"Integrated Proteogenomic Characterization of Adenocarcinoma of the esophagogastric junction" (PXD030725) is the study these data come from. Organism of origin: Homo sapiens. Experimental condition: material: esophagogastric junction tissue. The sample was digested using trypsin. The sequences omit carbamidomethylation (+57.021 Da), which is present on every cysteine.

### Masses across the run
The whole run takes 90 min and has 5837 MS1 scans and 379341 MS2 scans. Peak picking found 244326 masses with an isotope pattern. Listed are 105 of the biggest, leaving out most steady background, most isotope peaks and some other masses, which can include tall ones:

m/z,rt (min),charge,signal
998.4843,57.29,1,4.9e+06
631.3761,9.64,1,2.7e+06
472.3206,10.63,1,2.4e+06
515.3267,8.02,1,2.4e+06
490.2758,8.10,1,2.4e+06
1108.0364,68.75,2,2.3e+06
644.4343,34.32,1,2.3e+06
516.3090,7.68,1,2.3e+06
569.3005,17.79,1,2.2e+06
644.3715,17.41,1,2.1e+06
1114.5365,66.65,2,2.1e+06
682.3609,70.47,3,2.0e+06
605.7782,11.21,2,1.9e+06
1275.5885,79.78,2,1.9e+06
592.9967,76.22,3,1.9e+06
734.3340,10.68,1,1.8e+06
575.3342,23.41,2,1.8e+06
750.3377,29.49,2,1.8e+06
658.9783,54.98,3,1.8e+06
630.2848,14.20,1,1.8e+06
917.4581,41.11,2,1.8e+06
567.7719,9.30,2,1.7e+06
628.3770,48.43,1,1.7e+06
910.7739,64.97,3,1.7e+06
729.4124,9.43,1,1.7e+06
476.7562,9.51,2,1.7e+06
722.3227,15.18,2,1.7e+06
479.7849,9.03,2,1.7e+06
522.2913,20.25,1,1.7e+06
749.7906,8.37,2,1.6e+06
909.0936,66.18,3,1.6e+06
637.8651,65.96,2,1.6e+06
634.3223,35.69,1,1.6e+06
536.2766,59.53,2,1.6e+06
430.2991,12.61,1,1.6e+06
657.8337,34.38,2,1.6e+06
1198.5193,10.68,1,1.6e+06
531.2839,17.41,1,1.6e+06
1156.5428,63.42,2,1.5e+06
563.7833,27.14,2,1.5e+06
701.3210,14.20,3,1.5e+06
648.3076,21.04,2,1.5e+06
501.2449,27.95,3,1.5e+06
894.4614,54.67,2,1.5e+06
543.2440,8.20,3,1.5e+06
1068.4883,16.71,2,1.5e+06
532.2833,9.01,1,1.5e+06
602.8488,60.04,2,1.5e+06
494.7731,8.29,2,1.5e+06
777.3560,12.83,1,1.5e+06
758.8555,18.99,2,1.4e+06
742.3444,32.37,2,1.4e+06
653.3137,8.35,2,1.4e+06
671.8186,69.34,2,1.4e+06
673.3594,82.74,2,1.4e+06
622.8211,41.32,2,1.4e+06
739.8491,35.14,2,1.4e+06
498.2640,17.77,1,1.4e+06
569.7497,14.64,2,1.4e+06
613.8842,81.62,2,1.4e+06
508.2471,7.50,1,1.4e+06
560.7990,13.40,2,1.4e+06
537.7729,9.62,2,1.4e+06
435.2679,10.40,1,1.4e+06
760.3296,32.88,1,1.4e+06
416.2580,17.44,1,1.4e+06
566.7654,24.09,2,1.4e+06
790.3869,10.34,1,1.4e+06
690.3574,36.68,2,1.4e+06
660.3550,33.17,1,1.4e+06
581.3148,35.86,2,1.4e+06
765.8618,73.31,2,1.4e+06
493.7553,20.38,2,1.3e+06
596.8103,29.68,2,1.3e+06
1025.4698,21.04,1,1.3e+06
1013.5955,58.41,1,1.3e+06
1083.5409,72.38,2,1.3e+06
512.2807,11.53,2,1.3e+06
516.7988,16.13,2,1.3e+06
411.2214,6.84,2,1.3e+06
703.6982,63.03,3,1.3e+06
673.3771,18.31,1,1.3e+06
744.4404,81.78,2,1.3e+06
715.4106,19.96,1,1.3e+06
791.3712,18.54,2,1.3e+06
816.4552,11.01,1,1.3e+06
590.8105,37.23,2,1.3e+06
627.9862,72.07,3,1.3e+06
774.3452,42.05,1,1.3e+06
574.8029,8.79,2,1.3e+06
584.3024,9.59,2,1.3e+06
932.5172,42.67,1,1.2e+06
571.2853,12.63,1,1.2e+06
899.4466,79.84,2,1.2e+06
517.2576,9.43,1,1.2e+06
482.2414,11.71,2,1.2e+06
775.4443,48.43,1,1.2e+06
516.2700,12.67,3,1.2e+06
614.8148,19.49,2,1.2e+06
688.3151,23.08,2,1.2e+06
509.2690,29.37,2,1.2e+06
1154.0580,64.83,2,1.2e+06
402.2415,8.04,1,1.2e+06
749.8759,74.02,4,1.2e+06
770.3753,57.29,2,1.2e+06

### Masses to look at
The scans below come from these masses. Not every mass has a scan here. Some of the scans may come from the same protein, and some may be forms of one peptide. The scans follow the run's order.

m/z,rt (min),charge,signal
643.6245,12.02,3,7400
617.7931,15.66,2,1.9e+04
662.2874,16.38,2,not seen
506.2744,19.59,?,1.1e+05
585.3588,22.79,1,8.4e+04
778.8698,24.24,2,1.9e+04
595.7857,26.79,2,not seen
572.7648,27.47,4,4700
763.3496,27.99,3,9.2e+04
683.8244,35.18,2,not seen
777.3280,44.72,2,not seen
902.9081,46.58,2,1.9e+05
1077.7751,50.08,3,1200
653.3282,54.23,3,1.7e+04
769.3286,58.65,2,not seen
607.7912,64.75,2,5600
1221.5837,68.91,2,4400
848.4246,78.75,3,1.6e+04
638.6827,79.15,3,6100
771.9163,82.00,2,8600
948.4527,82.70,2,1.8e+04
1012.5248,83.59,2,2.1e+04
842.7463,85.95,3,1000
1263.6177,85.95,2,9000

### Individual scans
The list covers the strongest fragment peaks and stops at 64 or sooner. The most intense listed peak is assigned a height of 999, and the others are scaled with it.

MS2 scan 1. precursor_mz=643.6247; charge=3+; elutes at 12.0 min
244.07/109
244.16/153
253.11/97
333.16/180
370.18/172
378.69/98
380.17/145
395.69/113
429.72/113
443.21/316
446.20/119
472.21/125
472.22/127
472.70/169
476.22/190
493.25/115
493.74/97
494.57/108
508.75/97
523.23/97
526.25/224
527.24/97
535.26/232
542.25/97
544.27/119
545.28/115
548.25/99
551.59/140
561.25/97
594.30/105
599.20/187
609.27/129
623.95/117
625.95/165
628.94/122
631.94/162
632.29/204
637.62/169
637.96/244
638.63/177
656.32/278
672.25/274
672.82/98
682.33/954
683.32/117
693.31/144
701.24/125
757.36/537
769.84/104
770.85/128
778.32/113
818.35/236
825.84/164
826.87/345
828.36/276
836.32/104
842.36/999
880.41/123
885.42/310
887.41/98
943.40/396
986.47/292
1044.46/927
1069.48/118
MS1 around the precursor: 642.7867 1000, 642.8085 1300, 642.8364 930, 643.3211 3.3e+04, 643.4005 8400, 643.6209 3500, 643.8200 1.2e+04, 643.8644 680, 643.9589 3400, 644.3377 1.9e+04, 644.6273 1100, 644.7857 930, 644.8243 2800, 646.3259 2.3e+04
Top hit: YINHQTQTTCWDHPK
Estimated probability: 0.99
Fragment ions: y2 (244.16) | y5-NH3^2 (333.16) | b6-H2O^2 (370.18) | int. NHQ (380.17) | b7^2 (443.21) | y7^2 (472.21) | b8^2 (493.74) | b9-H2O^2 (535.26) | b9^2 (544.27) | int. CWDH (599.20) | prec-H2O^3 (637.62) | prec-NH3^3 (637.96) | b5 (656.32) | y5 (682.33) | b6 (757.36) | y12^2 (769.84) | y13-NH3^2 (818.35) | y13^2 (826.87) | y6 (842.36) | b7 (885.42) | y7 (943.40) | b8 (986.47) | y8 (1044.46)

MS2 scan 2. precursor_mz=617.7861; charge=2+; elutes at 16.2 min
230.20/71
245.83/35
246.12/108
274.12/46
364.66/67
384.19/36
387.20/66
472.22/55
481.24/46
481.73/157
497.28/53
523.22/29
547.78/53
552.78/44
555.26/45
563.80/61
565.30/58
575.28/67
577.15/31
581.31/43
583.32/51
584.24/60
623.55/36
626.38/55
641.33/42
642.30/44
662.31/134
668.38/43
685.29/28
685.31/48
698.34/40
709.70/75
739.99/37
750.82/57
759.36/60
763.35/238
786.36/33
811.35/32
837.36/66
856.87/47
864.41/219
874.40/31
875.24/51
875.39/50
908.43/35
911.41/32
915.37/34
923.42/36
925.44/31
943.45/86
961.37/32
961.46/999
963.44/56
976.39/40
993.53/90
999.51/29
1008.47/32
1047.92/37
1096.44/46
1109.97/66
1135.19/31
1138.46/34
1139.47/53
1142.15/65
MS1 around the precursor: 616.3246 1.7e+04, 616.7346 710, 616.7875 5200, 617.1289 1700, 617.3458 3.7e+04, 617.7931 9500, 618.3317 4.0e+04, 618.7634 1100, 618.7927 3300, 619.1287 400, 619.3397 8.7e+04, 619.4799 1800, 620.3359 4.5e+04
Top hit: CIPTTSGEDVR
Estimated probability: 0.99
Fragment ions: a2 (246.12) | b2 (274.12) | b4 (472.22) | y9^2 (481.24) | b5-H2O (555.26) | y5 (575.28) | b6-H2O (642.30) | y6 (662.31) | y7 (763.35) | y8 (864.41) | y9-H2O (943.45) | y9 (961.46)

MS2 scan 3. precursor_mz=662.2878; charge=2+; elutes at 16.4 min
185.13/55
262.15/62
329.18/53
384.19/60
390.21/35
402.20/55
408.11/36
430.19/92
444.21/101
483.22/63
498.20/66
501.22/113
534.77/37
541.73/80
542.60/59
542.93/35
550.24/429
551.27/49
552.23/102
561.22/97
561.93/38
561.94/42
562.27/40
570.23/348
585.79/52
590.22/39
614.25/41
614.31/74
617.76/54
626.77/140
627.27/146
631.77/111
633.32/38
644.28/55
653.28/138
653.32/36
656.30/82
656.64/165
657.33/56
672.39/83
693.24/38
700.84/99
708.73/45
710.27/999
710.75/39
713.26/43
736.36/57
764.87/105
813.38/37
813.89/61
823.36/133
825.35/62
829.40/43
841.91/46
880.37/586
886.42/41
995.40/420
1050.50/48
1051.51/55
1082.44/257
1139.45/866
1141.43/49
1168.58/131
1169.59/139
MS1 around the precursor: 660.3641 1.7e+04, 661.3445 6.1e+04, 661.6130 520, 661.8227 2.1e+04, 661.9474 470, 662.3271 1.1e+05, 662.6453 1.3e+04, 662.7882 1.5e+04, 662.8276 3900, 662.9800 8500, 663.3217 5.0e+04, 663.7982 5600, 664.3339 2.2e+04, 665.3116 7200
Top hit: AIGSDGLCCQSR
Estimated probability: 0.99
Fragment ions: b2 (185.13) | y2 (262.15) | b4 (329.18) | y3 (390.21) | b5 (444.21) | b6-H2O (483.22) | y8^2 (498.20) | b6 (501.22) | y9^2 (541.73) | y4 (550.24) | y10-H2O^2 (561.22) | y10^2 (570.23) | b7 (614.31) | y11-H2O^2 (617.76) | y11^2 (626.77) | y11^2 13C (627.27) | prec-H2O^2 (653.28) | y5-NH3 (693.24) | y5 (710.27) | y6 (823.36) | y7 (880.37) | y8 (995.40) | y9 (1082.44) | y10 (1139.45)

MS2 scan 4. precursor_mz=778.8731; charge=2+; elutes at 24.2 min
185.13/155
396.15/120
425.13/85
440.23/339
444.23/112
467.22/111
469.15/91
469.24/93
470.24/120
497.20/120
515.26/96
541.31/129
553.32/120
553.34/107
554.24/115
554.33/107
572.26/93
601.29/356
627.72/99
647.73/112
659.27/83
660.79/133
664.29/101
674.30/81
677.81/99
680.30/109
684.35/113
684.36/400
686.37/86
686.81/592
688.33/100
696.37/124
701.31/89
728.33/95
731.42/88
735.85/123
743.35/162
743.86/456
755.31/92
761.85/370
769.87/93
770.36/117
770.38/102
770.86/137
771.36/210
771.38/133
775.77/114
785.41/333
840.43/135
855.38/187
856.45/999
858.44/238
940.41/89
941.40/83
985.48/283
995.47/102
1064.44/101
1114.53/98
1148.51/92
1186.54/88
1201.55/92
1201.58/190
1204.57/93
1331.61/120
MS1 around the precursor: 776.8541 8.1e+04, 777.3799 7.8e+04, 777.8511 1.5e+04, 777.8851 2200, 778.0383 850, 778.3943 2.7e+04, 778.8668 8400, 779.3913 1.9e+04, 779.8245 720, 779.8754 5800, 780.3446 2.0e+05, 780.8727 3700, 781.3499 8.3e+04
Top hit: ALGNSEEATMLQHR
Estimated probability: 0.99
Fragment ions: b2 (185.13) | y3 (440.23) | y4 (553.32) | b6 (572.26) | y10^2 (601.29) | y12-H2O^2 (677.81) | y5 (684.36) | y12^2 (686.81) | b7 (701.31) | y13^2 (743.35) | b8-NH3 (755.31) | prec-H2O^2 (769.87) | prec-NH3^2 (770.36) | prec-H2O^2 13C (770.38) | prec-NH3^2 13C (770.86) | prec-NH3^2 13C2 (771.36) | y6 (785.41) | b9-H2O (855.38) | y7 (856.45) | y8 (985.48) | y9 (1114.53) | y10 (1201.55)

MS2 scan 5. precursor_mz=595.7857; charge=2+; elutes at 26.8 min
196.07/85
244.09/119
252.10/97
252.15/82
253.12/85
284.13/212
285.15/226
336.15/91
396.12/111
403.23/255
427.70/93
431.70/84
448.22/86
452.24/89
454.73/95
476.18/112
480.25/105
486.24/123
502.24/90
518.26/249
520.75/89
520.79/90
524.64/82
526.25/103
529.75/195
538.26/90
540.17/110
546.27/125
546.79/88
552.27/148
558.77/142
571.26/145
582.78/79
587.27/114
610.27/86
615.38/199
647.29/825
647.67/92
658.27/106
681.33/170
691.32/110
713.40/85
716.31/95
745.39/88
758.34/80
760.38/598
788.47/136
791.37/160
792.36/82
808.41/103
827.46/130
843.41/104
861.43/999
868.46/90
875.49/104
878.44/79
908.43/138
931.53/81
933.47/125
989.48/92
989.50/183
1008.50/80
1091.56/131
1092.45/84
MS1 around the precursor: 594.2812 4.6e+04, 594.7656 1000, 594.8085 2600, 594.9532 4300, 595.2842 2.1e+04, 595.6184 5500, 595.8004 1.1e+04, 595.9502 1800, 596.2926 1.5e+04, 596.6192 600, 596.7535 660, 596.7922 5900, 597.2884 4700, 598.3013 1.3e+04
Top hit: GGSGATLEDLDR
Estimated probability: 0.99
Fragment ions: y3 (403.23) | y9-H2O^2 (486.24) | y4 (518.26) | y10-H2O^2 (529.75) | prec-NH3^2 (587.27) | y5 (647.29) | y6 (760.38) | y7-H2O (843.41) | y7 (861.43) | y9 (989.50)

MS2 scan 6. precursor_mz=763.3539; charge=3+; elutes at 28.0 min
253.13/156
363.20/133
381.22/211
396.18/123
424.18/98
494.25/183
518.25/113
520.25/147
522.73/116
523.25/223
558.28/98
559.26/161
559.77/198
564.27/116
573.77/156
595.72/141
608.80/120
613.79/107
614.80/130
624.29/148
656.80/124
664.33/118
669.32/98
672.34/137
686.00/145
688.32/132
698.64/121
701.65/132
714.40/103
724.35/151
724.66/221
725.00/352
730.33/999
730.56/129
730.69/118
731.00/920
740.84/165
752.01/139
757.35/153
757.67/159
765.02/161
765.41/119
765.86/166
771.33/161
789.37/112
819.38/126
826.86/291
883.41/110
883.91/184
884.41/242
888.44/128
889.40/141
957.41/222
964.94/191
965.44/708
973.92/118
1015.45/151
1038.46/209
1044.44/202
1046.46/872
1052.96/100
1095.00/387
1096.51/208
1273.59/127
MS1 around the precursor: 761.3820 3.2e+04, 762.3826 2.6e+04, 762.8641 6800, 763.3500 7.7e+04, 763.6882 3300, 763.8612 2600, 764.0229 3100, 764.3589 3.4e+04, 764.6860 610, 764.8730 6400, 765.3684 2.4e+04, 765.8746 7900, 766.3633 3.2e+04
Top hit: VPYYINHQTQTTCWDHPK
Estimated probability: 0.90
Fragment ions: y3 (381.22) | int. PYY (424.18) | y8^2 (522.73) | b4 (523.25) | b10-H2O^2 (613.79) | y5-H2O (664.33) | y17^3 (730.33) | prec-H2O^3 (757.35) | prec-NH3^3 (757.67) | y13^2 (826.86) | y14^2 (883.41) | y14^2 13C (883.91) | y14^2 13C2 (884.41) | y15^2 (964.94) | y8 (1044.44) | y16^2 (1046.46) | y17^2 (1095.00) | y10 (1273.59)

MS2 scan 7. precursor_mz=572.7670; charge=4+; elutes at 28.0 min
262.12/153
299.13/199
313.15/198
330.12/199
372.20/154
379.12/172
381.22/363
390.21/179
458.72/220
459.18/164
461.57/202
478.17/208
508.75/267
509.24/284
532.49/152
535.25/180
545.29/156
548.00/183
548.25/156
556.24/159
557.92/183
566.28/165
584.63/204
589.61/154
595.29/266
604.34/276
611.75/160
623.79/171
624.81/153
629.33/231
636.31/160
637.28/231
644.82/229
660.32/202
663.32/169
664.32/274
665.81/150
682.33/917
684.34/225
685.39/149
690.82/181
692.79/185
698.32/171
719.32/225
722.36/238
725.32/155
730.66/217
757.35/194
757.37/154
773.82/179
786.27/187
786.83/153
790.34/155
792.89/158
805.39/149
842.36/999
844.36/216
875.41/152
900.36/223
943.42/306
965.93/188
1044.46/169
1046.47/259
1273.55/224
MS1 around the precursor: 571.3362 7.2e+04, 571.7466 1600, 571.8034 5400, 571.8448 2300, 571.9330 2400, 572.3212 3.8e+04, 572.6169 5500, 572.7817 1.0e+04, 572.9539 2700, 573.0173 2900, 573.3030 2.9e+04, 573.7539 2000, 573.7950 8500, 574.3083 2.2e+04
The same neutral mass as scan 6, in a different charge state and at about the same time. The peaks in common include scan 6's y3, y8 and y16^2.
Top hit: VPYYINHQTQTTCWDHPK
Estimated probability: 0.90
Fragment ions: y3 (381.22) | y17^4 (548.00) | y10^2 (637.28) | y5-H2O (664.32) | y5 (682.33) | y11-NH3^2 (692.79) | y6 (842.36) | y7 (943.42) | y8 (1044.46) | y16^2 (1046.47) | y10 (1273.55)

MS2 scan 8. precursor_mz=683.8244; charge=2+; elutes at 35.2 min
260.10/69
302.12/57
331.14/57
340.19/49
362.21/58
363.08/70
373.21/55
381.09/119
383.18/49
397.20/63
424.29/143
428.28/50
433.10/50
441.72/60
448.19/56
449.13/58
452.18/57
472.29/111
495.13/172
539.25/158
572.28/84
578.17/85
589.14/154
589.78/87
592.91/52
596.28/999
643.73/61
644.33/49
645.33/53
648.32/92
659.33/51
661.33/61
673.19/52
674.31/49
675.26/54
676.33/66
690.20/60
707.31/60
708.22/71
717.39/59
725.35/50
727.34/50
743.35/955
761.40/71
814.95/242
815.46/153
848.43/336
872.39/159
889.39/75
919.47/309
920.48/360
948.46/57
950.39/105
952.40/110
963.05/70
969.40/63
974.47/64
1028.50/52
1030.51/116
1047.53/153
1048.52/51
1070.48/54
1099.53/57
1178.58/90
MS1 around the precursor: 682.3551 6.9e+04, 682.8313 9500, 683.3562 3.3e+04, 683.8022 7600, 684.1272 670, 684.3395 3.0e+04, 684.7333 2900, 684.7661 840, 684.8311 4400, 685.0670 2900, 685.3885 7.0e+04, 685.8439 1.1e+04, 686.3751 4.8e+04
Top hit: STMQASLDLGTDK
Estimated probability: 0.99
Fragment ions: b3-H2O (302.12) | b4 (448.19) | y11^2 (589.78) | y6 (648.32) | y7 (761.40) | y8 (848.43) | y9 (919.47) | y9 13C (920.48) | y10-NH3 (1030.51) | y10 (1047.53) | y11 (1178.58)

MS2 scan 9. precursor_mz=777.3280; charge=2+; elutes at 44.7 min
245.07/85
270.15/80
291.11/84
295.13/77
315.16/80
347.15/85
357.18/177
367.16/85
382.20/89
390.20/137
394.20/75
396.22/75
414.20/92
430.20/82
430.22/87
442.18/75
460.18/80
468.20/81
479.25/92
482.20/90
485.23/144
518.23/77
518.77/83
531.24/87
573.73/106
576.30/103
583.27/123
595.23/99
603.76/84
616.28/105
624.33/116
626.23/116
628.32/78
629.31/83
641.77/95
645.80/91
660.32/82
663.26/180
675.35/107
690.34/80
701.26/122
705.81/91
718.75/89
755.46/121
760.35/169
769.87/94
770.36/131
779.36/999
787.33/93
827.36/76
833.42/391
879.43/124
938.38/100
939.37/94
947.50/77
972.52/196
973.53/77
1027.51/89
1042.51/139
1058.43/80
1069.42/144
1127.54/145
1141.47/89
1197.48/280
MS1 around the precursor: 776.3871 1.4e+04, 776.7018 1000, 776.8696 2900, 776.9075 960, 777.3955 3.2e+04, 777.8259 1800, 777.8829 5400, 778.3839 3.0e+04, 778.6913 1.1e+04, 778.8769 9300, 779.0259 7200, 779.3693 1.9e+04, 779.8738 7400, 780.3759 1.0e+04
Top hit: DLQGAMDDLDADM(+15.99)K
Estimated probability: 0.90
Fragment ions: b3 (357.18) | b4 (414.20) | b5 (485.23) | y5-CH4SO (531.24) | b6 (616.28) | y12^2 (663.26) | y8 (938.38) | y9 (1069.42) | y11 (1197.48)

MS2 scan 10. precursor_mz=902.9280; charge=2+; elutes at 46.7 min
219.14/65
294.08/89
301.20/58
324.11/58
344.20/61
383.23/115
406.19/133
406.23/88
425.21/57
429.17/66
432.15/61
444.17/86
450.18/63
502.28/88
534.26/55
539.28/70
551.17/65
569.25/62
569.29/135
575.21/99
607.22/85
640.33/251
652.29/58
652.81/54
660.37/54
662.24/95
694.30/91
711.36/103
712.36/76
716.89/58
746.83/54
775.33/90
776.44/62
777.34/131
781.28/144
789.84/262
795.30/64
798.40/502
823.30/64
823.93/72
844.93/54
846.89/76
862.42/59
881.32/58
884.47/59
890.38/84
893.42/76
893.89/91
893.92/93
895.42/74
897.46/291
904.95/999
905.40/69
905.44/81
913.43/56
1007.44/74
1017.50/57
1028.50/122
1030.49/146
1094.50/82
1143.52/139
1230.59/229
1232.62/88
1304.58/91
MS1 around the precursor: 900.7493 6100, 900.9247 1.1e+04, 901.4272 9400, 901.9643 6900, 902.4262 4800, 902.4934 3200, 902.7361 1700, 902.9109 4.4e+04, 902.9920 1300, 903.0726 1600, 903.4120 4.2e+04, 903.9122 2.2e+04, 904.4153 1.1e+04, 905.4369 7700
Top hit: LISSTCDMVSAAYASTK
Estimated probability: 0.99
Fragment ions: b4-H2O (383.23) | y4 (406.23) | b5 (502.28) | y5 (569.29) | y6 (640.33) | y12^2 (652.29) | y13-NH3^2 (694.30) | y7 (711.36) | b7 (777.34) | y15^2 (789.84) | y8 (798.40) | b8-H2O (890.38) | prec-H2O^2 (893.92) | y9 (897.46) | b9 (1007.44) | y10 (1028.50) | b10 (1094.50) | y11 (1143.52)

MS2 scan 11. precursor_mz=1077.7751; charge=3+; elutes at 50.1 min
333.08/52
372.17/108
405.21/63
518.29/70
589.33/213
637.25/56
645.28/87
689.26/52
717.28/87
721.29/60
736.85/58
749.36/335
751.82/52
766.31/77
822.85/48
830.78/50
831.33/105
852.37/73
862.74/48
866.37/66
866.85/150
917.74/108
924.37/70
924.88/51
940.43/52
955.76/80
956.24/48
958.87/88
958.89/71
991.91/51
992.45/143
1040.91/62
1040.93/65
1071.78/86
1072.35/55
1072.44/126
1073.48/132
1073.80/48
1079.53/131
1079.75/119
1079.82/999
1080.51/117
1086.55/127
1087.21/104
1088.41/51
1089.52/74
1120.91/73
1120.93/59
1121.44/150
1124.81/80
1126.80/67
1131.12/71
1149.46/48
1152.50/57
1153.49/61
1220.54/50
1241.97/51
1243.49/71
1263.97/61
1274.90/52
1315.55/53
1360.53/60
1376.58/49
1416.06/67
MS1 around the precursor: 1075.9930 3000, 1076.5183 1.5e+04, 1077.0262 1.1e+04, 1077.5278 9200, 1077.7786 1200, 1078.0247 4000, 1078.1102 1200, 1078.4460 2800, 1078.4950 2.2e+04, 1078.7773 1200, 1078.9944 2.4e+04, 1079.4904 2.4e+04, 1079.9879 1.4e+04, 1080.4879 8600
Top hit: VAACNVHSTCGDCVGAADAYCGWCALETR
Estimated probability: 0.90
Fragment ions: int. CGD (333.08) | y3 (405.21) | y4 (518.29) | y5 (589.33) | y6 (749.36) | b14^2 (766.31) | b9 (940.43) | b19^2 (958.89) | y8 (992.45) | prec-H2O^3 (1071.78) | y9 (1152.50) | b23^2 (1241.97) | y10 (1315.55)

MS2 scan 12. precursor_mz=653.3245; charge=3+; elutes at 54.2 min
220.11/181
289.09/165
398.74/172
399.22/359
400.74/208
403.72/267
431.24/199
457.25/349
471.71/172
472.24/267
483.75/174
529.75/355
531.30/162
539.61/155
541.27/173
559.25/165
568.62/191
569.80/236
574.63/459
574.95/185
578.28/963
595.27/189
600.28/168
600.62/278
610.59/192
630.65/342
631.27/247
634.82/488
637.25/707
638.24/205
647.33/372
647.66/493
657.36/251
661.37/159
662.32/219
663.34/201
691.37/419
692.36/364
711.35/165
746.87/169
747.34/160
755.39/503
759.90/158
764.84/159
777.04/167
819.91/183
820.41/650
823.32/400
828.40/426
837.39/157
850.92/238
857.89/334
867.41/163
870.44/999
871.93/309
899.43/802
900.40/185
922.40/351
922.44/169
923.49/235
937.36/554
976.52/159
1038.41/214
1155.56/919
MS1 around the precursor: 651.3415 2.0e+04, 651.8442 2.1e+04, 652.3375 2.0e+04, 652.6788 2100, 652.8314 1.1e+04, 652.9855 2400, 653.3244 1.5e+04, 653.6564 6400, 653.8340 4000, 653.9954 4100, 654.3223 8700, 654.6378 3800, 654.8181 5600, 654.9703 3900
Top hit: AFTEQILPHFSTEGPQR
Estimated probability: 0.99
Fragment ions: y4 (457.25) | int. TEQI (472.24) | y9^2 (529.75) | b5-H2O (559.25) | y10^2 (578.28) | y11^2 (634.82) | prec-H2O^3 (647.33) | prec-NH3^3 (647.66) | y12^2 (691.37) | y13-NH3^2 (746.87) | y13^2 (755.39) | y14^2 (819.91) | b15^2 (828.40) | y15^2 (870.44) | y10 (1155.56)

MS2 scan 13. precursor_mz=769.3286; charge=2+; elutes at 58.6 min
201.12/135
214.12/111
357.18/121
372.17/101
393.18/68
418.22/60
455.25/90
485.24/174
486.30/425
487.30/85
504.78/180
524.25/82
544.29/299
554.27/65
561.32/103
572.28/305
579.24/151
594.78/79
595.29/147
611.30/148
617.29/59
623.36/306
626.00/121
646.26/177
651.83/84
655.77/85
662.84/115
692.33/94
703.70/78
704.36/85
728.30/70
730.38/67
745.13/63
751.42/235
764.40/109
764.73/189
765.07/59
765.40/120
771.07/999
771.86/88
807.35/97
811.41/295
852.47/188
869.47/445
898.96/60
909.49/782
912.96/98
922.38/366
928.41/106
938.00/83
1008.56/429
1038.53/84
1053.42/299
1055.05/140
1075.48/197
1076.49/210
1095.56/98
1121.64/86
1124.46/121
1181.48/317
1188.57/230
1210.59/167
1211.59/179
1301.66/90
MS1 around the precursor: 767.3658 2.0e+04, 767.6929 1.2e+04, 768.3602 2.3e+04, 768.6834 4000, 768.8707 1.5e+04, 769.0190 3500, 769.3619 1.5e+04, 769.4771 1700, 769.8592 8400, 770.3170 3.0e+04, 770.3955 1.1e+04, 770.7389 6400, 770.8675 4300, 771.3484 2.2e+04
Compared with scan 9, this peptide measures about 16.00 Da lighter. Recurring here: that scan's b3 and b5. Shifted by that mass: that scan's y8 to 922.38, y9 to 1053.42, y11 to 1181.48.
Top hit: DLQGAMDDLDADMK
Estimated probability: 0.99
Fragment ions: a2 (201.12) | b3 (357.18) | y3 (393.18) | b5 (485.24) | y5 (579.24) | y12-H2O^2 (646.26) | y6 (692.33) | y7 (807.35) | y8 (922.38) | y9 (1053.42) | y10 (1124.46) | y11 (1181.48)

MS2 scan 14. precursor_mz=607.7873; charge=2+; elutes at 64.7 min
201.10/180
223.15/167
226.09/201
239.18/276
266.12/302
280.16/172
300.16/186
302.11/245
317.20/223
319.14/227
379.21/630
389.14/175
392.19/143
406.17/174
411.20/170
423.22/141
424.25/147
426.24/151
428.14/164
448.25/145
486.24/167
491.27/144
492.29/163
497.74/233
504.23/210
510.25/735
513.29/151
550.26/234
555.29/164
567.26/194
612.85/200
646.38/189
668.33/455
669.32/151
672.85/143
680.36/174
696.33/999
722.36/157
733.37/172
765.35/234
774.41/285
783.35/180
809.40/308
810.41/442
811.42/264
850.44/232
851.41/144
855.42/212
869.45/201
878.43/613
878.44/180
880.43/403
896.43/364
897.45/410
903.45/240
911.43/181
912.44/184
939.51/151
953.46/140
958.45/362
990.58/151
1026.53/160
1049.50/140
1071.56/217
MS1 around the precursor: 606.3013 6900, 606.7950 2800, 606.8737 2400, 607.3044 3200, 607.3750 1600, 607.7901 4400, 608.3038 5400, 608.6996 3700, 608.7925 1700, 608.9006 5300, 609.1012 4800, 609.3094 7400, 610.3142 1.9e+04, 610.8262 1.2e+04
Top hit: LHQMWLSWN
Estimated probability: 0.98
Fragment ions: a2 (223.15) | y2-NH3 (302.11) | y2 (319.14) | b3 (379.21) | y3-NH3 (389.14) | y3 (406.17) | b4 (510.25) | a5 (668.33) | b5 (696.33) | b6 (809.40) | b7-H2O (878.43) | b7 (896.43)

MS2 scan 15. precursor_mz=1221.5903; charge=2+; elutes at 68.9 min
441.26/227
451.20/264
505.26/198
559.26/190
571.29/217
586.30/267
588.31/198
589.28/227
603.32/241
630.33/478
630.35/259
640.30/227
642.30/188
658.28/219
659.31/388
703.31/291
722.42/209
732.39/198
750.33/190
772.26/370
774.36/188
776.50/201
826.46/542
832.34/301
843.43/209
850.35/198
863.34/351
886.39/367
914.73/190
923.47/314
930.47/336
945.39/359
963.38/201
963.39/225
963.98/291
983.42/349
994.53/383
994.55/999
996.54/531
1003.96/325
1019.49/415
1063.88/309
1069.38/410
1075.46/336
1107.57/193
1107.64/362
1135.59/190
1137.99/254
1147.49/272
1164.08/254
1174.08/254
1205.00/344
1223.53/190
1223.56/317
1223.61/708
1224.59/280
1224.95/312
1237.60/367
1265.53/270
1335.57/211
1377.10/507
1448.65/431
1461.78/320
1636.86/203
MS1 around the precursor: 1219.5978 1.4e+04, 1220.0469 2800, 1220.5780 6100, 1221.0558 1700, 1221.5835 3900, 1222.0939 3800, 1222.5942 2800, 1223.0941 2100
Top hit: TDTSIACTMPEGALPAPVPVCVR
Estimated probability: 0.90
Fragment ions: b6 (589.28) | y5 (630.33) | y7 (826.46) | b8-H2O (832.34) | b8 (850.35) | b9-H2O (963.39) | y9 (994.55) | y10 (1107.64) | b13 (1335.57) | b14 (1448.65) | y14 (1461.78)

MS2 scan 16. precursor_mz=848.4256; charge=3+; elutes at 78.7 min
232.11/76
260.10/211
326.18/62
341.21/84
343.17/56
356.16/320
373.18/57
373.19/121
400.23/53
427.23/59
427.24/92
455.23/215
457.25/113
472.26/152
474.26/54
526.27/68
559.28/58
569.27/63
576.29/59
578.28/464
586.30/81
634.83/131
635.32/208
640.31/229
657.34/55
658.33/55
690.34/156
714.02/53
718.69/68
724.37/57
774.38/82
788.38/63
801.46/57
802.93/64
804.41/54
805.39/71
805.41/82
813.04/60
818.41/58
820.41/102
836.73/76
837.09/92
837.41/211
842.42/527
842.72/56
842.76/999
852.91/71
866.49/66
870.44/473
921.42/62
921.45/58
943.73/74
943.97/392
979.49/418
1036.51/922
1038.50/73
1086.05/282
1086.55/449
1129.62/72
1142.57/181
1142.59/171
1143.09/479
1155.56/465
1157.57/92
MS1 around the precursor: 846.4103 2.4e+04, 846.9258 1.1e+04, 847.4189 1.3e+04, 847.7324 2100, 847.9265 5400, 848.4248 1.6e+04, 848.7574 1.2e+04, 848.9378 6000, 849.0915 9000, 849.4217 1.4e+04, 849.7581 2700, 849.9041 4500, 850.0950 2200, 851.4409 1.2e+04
Relative to scan 12, the neutral mass is about 585.30 Da heavier. Shared peaks include scan 12's y4, y10, y10^2, y11^2 and y15^2.
Top hit: QMLVNAFTEQILPHFSTEGPQR
Estimated probability: 0.99
Fragment ions: a2 (232.11) | b2 (260.10) | b3-NH3 (356.16) | b3 (373.19) | y3 (400.23) | b4-NH3 (455.23) | y4 (457.25) | b4 (472.26) | b5-NH3 (569.27) | y10^2 (578.28) | b5 (586.30) | y11^2 (634.83) | b6-NH3 (640.31) | b6 (657.34) | y19^3 (724.37) | y7 (774.38) | b14-H2O^2 (802.93) | b7 (804.41) | prec-H2O^3 (842.42) | prec-NH3^3 (842.76) | y15^2 (870.44) | y8 (921.45) | y16^2 (943.97) | b17^2 (979.49) | y18^2 (1036.51) | y19^2 (1086.05) | y19^2 13C (1086.55) | y20^2 (1142.59) | y10 (1155.56)

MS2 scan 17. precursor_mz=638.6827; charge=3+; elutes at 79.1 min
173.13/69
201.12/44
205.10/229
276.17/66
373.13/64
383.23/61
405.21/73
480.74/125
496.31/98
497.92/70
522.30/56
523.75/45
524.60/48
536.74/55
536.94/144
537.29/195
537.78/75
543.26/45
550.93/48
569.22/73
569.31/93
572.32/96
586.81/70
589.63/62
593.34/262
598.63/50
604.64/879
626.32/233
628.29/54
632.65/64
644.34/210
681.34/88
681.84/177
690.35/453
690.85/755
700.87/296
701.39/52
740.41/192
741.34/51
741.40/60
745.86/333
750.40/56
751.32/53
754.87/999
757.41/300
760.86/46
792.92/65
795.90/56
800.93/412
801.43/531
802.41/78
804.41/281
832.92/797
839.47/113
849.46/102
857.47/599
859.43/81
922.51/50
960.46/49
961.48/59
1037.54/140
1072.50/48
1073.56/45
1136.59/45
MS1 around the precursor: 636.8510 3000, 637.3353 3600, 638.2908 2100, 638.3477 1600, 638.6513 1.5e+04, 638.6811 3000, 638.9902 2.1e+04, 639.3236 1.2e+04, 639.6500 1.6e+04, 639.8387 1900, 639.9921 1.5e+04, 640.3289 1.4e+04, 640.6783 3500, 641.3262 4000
Top hit: SLLSILDVITGHQHPQR
Estimated probability: 0.99
Fragment ions: a2 (173.13) | b4-H2O (383.23) | y8^2 (480.74) | b5-H2O (496.31) | y4 (537.29) | y10^2 (586.81) | y11^2 (644.34) | y12^2 (700.87) | y13^2 (757.41) | y14^2 (800.93) | y14^2 13C (801.43) | y6 (802.41) | y15^2 (857.47) | y7 (859.43) | y8 (960.46) | y9 (1073.56)

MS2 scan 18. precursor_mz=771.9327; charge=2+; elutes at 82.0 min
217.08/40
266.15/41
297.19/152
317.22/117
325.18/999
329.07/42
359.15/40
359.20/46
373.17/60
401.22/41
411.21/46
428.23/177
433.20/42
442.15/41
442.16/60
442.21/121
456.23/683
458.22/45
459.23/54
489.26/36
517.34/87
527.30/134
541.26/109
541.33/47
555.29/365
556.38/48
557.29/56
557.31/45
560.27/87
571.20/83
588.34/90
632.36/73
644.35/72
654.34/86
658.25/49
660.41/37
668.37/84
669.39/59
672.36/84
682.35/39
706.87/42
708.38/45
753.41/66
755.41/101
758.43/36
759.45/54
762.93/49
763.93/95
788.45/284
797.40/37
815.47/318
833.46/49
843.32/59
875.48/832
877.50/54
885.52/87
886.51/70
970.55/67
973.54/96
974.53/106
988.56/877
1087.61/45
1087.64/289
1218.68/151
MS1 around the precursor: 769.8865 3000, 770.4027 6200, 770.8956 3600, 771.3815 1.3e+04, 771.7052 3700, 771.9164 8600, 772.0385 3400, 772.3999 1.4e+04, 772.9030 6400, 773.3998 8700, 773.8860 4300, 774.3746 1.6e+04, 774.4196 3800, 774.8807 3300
Top hit: (+26.02)-LGQMVLSGVDTVLGK
Estimated probability: 0.90
Fragment ions: a3 (297.19) | y3 (317.22) | b3 (325.18) | int. GVDT (373.17) | a4 (428.23) | b4 (456.23) | y5 (517.34) | b5 (555.29) | y6 (632.36) | b6 (668.37) | b7 (755.41) | prec-H2O^2 (762.93) | y8 (788.45) | y9 (875.48) | y10-H2O (970.55) | y10 (988.56) | y11 (1087.64) | y12 (1218.68)

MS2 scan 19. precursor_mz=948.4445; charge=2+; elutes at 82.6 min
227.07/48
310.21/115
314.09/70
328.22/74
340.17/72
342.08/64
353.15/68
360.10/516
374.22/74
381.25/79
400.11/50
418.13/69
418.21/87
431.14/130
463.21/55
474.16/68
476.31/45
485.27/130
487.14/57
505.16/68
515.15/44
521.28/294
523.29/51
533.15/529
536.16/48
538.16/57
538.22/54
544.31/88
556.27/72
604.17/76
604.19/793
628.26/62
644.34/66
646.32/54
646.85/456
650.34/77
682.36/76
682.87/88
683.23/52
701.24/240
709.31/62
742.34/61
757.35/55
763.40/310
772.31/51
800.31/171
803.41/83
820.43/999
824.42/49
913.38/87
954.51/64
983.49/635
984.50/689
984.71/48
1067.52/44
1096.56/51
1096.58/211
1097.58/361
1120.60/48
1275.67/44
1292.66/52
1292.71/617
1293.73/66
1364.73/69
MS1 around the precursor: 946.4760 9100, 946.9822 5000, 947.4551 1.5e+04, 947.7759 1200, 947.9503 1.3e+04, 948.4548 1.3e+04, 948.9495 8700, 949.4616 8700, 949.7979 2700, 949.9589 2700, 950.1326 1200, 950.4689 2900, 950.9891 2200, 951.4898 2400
Top hit: (+42.01)-MEDDAPVIYGLEFQAR
Estimated probability: 0.99
Fragment ions: int. PVI (310.21) | int. EDD (360.10) | y3 (374.22) | int. APVI (381.25) | b3-H2O (400.11) | b3 (418.13) | int. EDDA (431.14) | int. YGLE (463.21) | a4 (505.16) | b4-H2O (515.15) | y4 (521.28) | b4 (533.15) | b5 (604.19) | y11^2 (646.85) | y5 (650.34) | y12^2 (682.36) | y12^2 13C (682.87) | b6-H2O (683.23) | b6 (701.24) | y6 (763.40) | a7 (772.31) | b7 (800.31) | y7-NH3 (803.41) | y7 (820.43) | b8 (913.38) | y8 (983.49) | y8 13C (984.50) | y9 (1096.58) | y11-NH3 (1275.67) | y11 (1292.71)

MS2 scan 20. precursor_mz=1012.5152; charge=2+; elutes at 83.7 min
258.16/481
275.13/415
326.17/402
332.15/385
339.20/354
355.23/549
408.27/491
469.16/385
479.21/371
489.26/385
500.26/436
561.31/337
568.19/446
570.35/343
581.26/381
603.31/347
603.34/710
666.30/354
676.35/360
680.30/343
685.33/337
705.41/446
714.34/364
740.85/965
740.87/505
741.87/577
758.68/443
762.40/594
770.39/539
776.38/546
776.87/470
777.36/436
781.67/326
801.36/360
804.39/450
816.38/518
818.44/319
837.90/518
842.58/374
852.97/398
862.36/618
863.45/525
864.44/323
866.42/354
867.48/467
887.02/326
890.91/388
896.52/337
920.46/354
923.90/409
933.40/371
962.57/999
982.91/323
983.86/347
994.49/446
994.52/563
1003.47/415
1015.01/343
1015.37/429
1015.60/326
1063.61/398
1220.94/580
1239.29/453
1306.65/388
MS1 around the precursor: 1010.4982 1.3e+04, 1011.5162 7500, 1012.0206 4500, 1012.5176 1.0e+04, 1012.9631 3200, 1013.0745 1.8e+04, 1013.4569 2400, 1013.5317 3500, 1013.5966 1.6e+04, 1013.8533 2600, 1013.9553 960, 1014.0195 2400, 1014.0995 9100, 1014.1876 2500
Top hit: WVLYGLMGGGDINGPLFSK
Estimated probability: 0.60
Other candidates: DPVHNRVTLELSNGSMVR (confidence 0.15)
The evidence is split between these peptides.
Fragment ions under the best match: a2 (258.16) | y7 (762.40) | y16-H2O^2 (804.39) | b7 (863.45) | b8 (920.46)

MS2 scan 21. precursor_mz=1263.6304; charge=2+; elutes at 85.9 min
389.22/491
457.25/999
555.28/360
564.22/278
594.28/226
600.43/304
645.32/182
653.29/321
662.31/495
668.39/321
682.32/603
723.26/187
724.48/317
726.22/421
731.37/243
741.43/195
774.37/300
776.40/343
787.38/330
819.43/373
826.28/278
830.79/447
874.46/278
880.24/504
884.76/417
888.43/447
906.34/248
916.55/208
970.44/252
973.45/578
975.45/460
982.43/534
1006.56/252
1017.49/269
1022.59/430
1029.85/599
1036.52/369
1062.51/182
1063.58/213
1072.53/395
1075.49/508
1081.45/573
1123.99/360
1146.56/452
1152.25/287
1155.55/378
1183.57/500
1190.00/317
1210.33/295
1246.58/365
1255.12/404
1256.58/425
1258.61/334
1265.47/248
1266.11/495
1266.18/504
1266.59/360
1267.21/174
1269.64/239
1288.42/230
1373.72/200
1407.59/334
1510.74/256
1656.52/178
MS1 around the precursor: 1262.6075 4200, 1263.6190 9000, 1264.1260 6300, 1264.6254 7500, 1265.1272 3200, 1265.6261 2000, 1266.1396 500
Relative to scan 16, this peptide measures about 17.01 Da lighter. Shared peaks include scan 16's y4, y7, y10 and y18^2. Moved by the same mass: that scan's b7 to 787.38.
Top hit: (-17.03)-QMLVNAFTEQILPHFSTEGPQR
Estimated probability: 0.90
Fragment ions: y4 (457.25) | y7 (774.37) | b7 (787.38) | b8 (888.43) | b9 (1017.49) | y18^2 (1036.52) | y10 (1155.55) | prec-NH3^2 (1255.12) | b11 (1258.61)

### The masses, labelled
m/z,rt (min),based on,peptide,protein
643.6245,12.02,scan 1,YINHQTQTTCWDHPK,UTRN
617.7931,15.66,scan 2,CIPTTSGEDVR,UTRN
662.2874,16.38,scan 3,AIGSDGLCCQSR,DDX1
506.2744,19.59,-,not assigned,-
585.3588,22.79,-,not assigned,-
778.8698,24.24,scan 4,ALGNSEEATMLQHR,UTRN
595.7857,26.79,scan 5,GGSGATLEDLDR,BCAR1
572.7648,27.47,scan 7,VPYYINHQTQTTCWDHPK,UTRN
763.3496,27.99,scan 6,VPYYINHQTQTTCWDHPK,UTRN
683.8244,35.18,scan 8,STMQASLDLGTDK,DDX1
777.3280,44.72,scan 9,DLQGAMDDLDADM(+15.99)K,UTRN
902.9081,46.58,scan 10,LISSTCDMVSAAYASTK,PLIN3
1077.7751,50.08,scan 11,VAACNVHSTCGDCVGAADAYCGWCALETR,PLXND1
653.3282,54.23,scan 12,AFTEQILPHFSTEGPQR,TP53I3
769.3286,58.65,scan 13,DLQGAMDDLDADMK,UTRN
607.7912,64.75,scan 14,LHQMWLSWN,PLIN3
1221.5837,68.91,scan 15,TDTSIACTMPEGALPAPVPVCVR,PLXND1
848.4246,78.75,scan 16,QMLVNAFTEQILPHFSTEGPQR,TP53I3
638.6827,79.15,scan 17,SLLSILDVITGHQHPQR,PNPLA6
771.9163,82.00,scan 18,(+26.02)-LGQMVLSGVDTVLGK,PLIN3
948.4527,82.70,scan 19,(+42.01)-MEDDAPVIYGLEFQAR,EIPR1
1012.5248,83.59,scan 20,WVLYGLMGGGDINGPLFSK (uncertain),"TP53I3, if the peptide is right"
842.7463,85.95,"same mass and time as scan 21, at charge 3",(-17.03)-QMLVNAFTEQILPHFSTEGPQR,TP53I3
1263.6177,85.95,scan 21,(-17.03)-QMLVNAFTEQILPHFSTEGPQR,TP53I3

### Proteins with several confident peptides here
- Scans 1, 2, 4, 6, 7, 9 and 13: 5 peptides of Utrophin (UTRN, P46939). These scans cover residues 2519-2532, 2695-2708, 2827-2844 and 3117-3127 of its 3433 residues.
- Scans 3 and 8: 2 peptides of ATP-dependent RNA helicase DDX1 (DDX1, Q92499). These scans cover residues 103-114 and 150-162 of its 740 residues.
- Scans 10, 14 and 18: 3 peptides of Perilipin-3 (PLIN3, O60664). These scans cover residues 34-50, 181-195 and 297-305 of its 434 residues.
- Scans 11 and 15: 2 peptides of Plexin-D1 (PLXND1, Q9Y4D7). These scans cover residues 546-574 and 1028-1050 of its 1925 residues.
- Scans 12, 16 and 21: 2 peptides of Quinone oxidoreductase PIG3 (TP53I3, Q53FA7). These scans cover residues 275-296 of its 332 residues. Scan 20 may belong here too.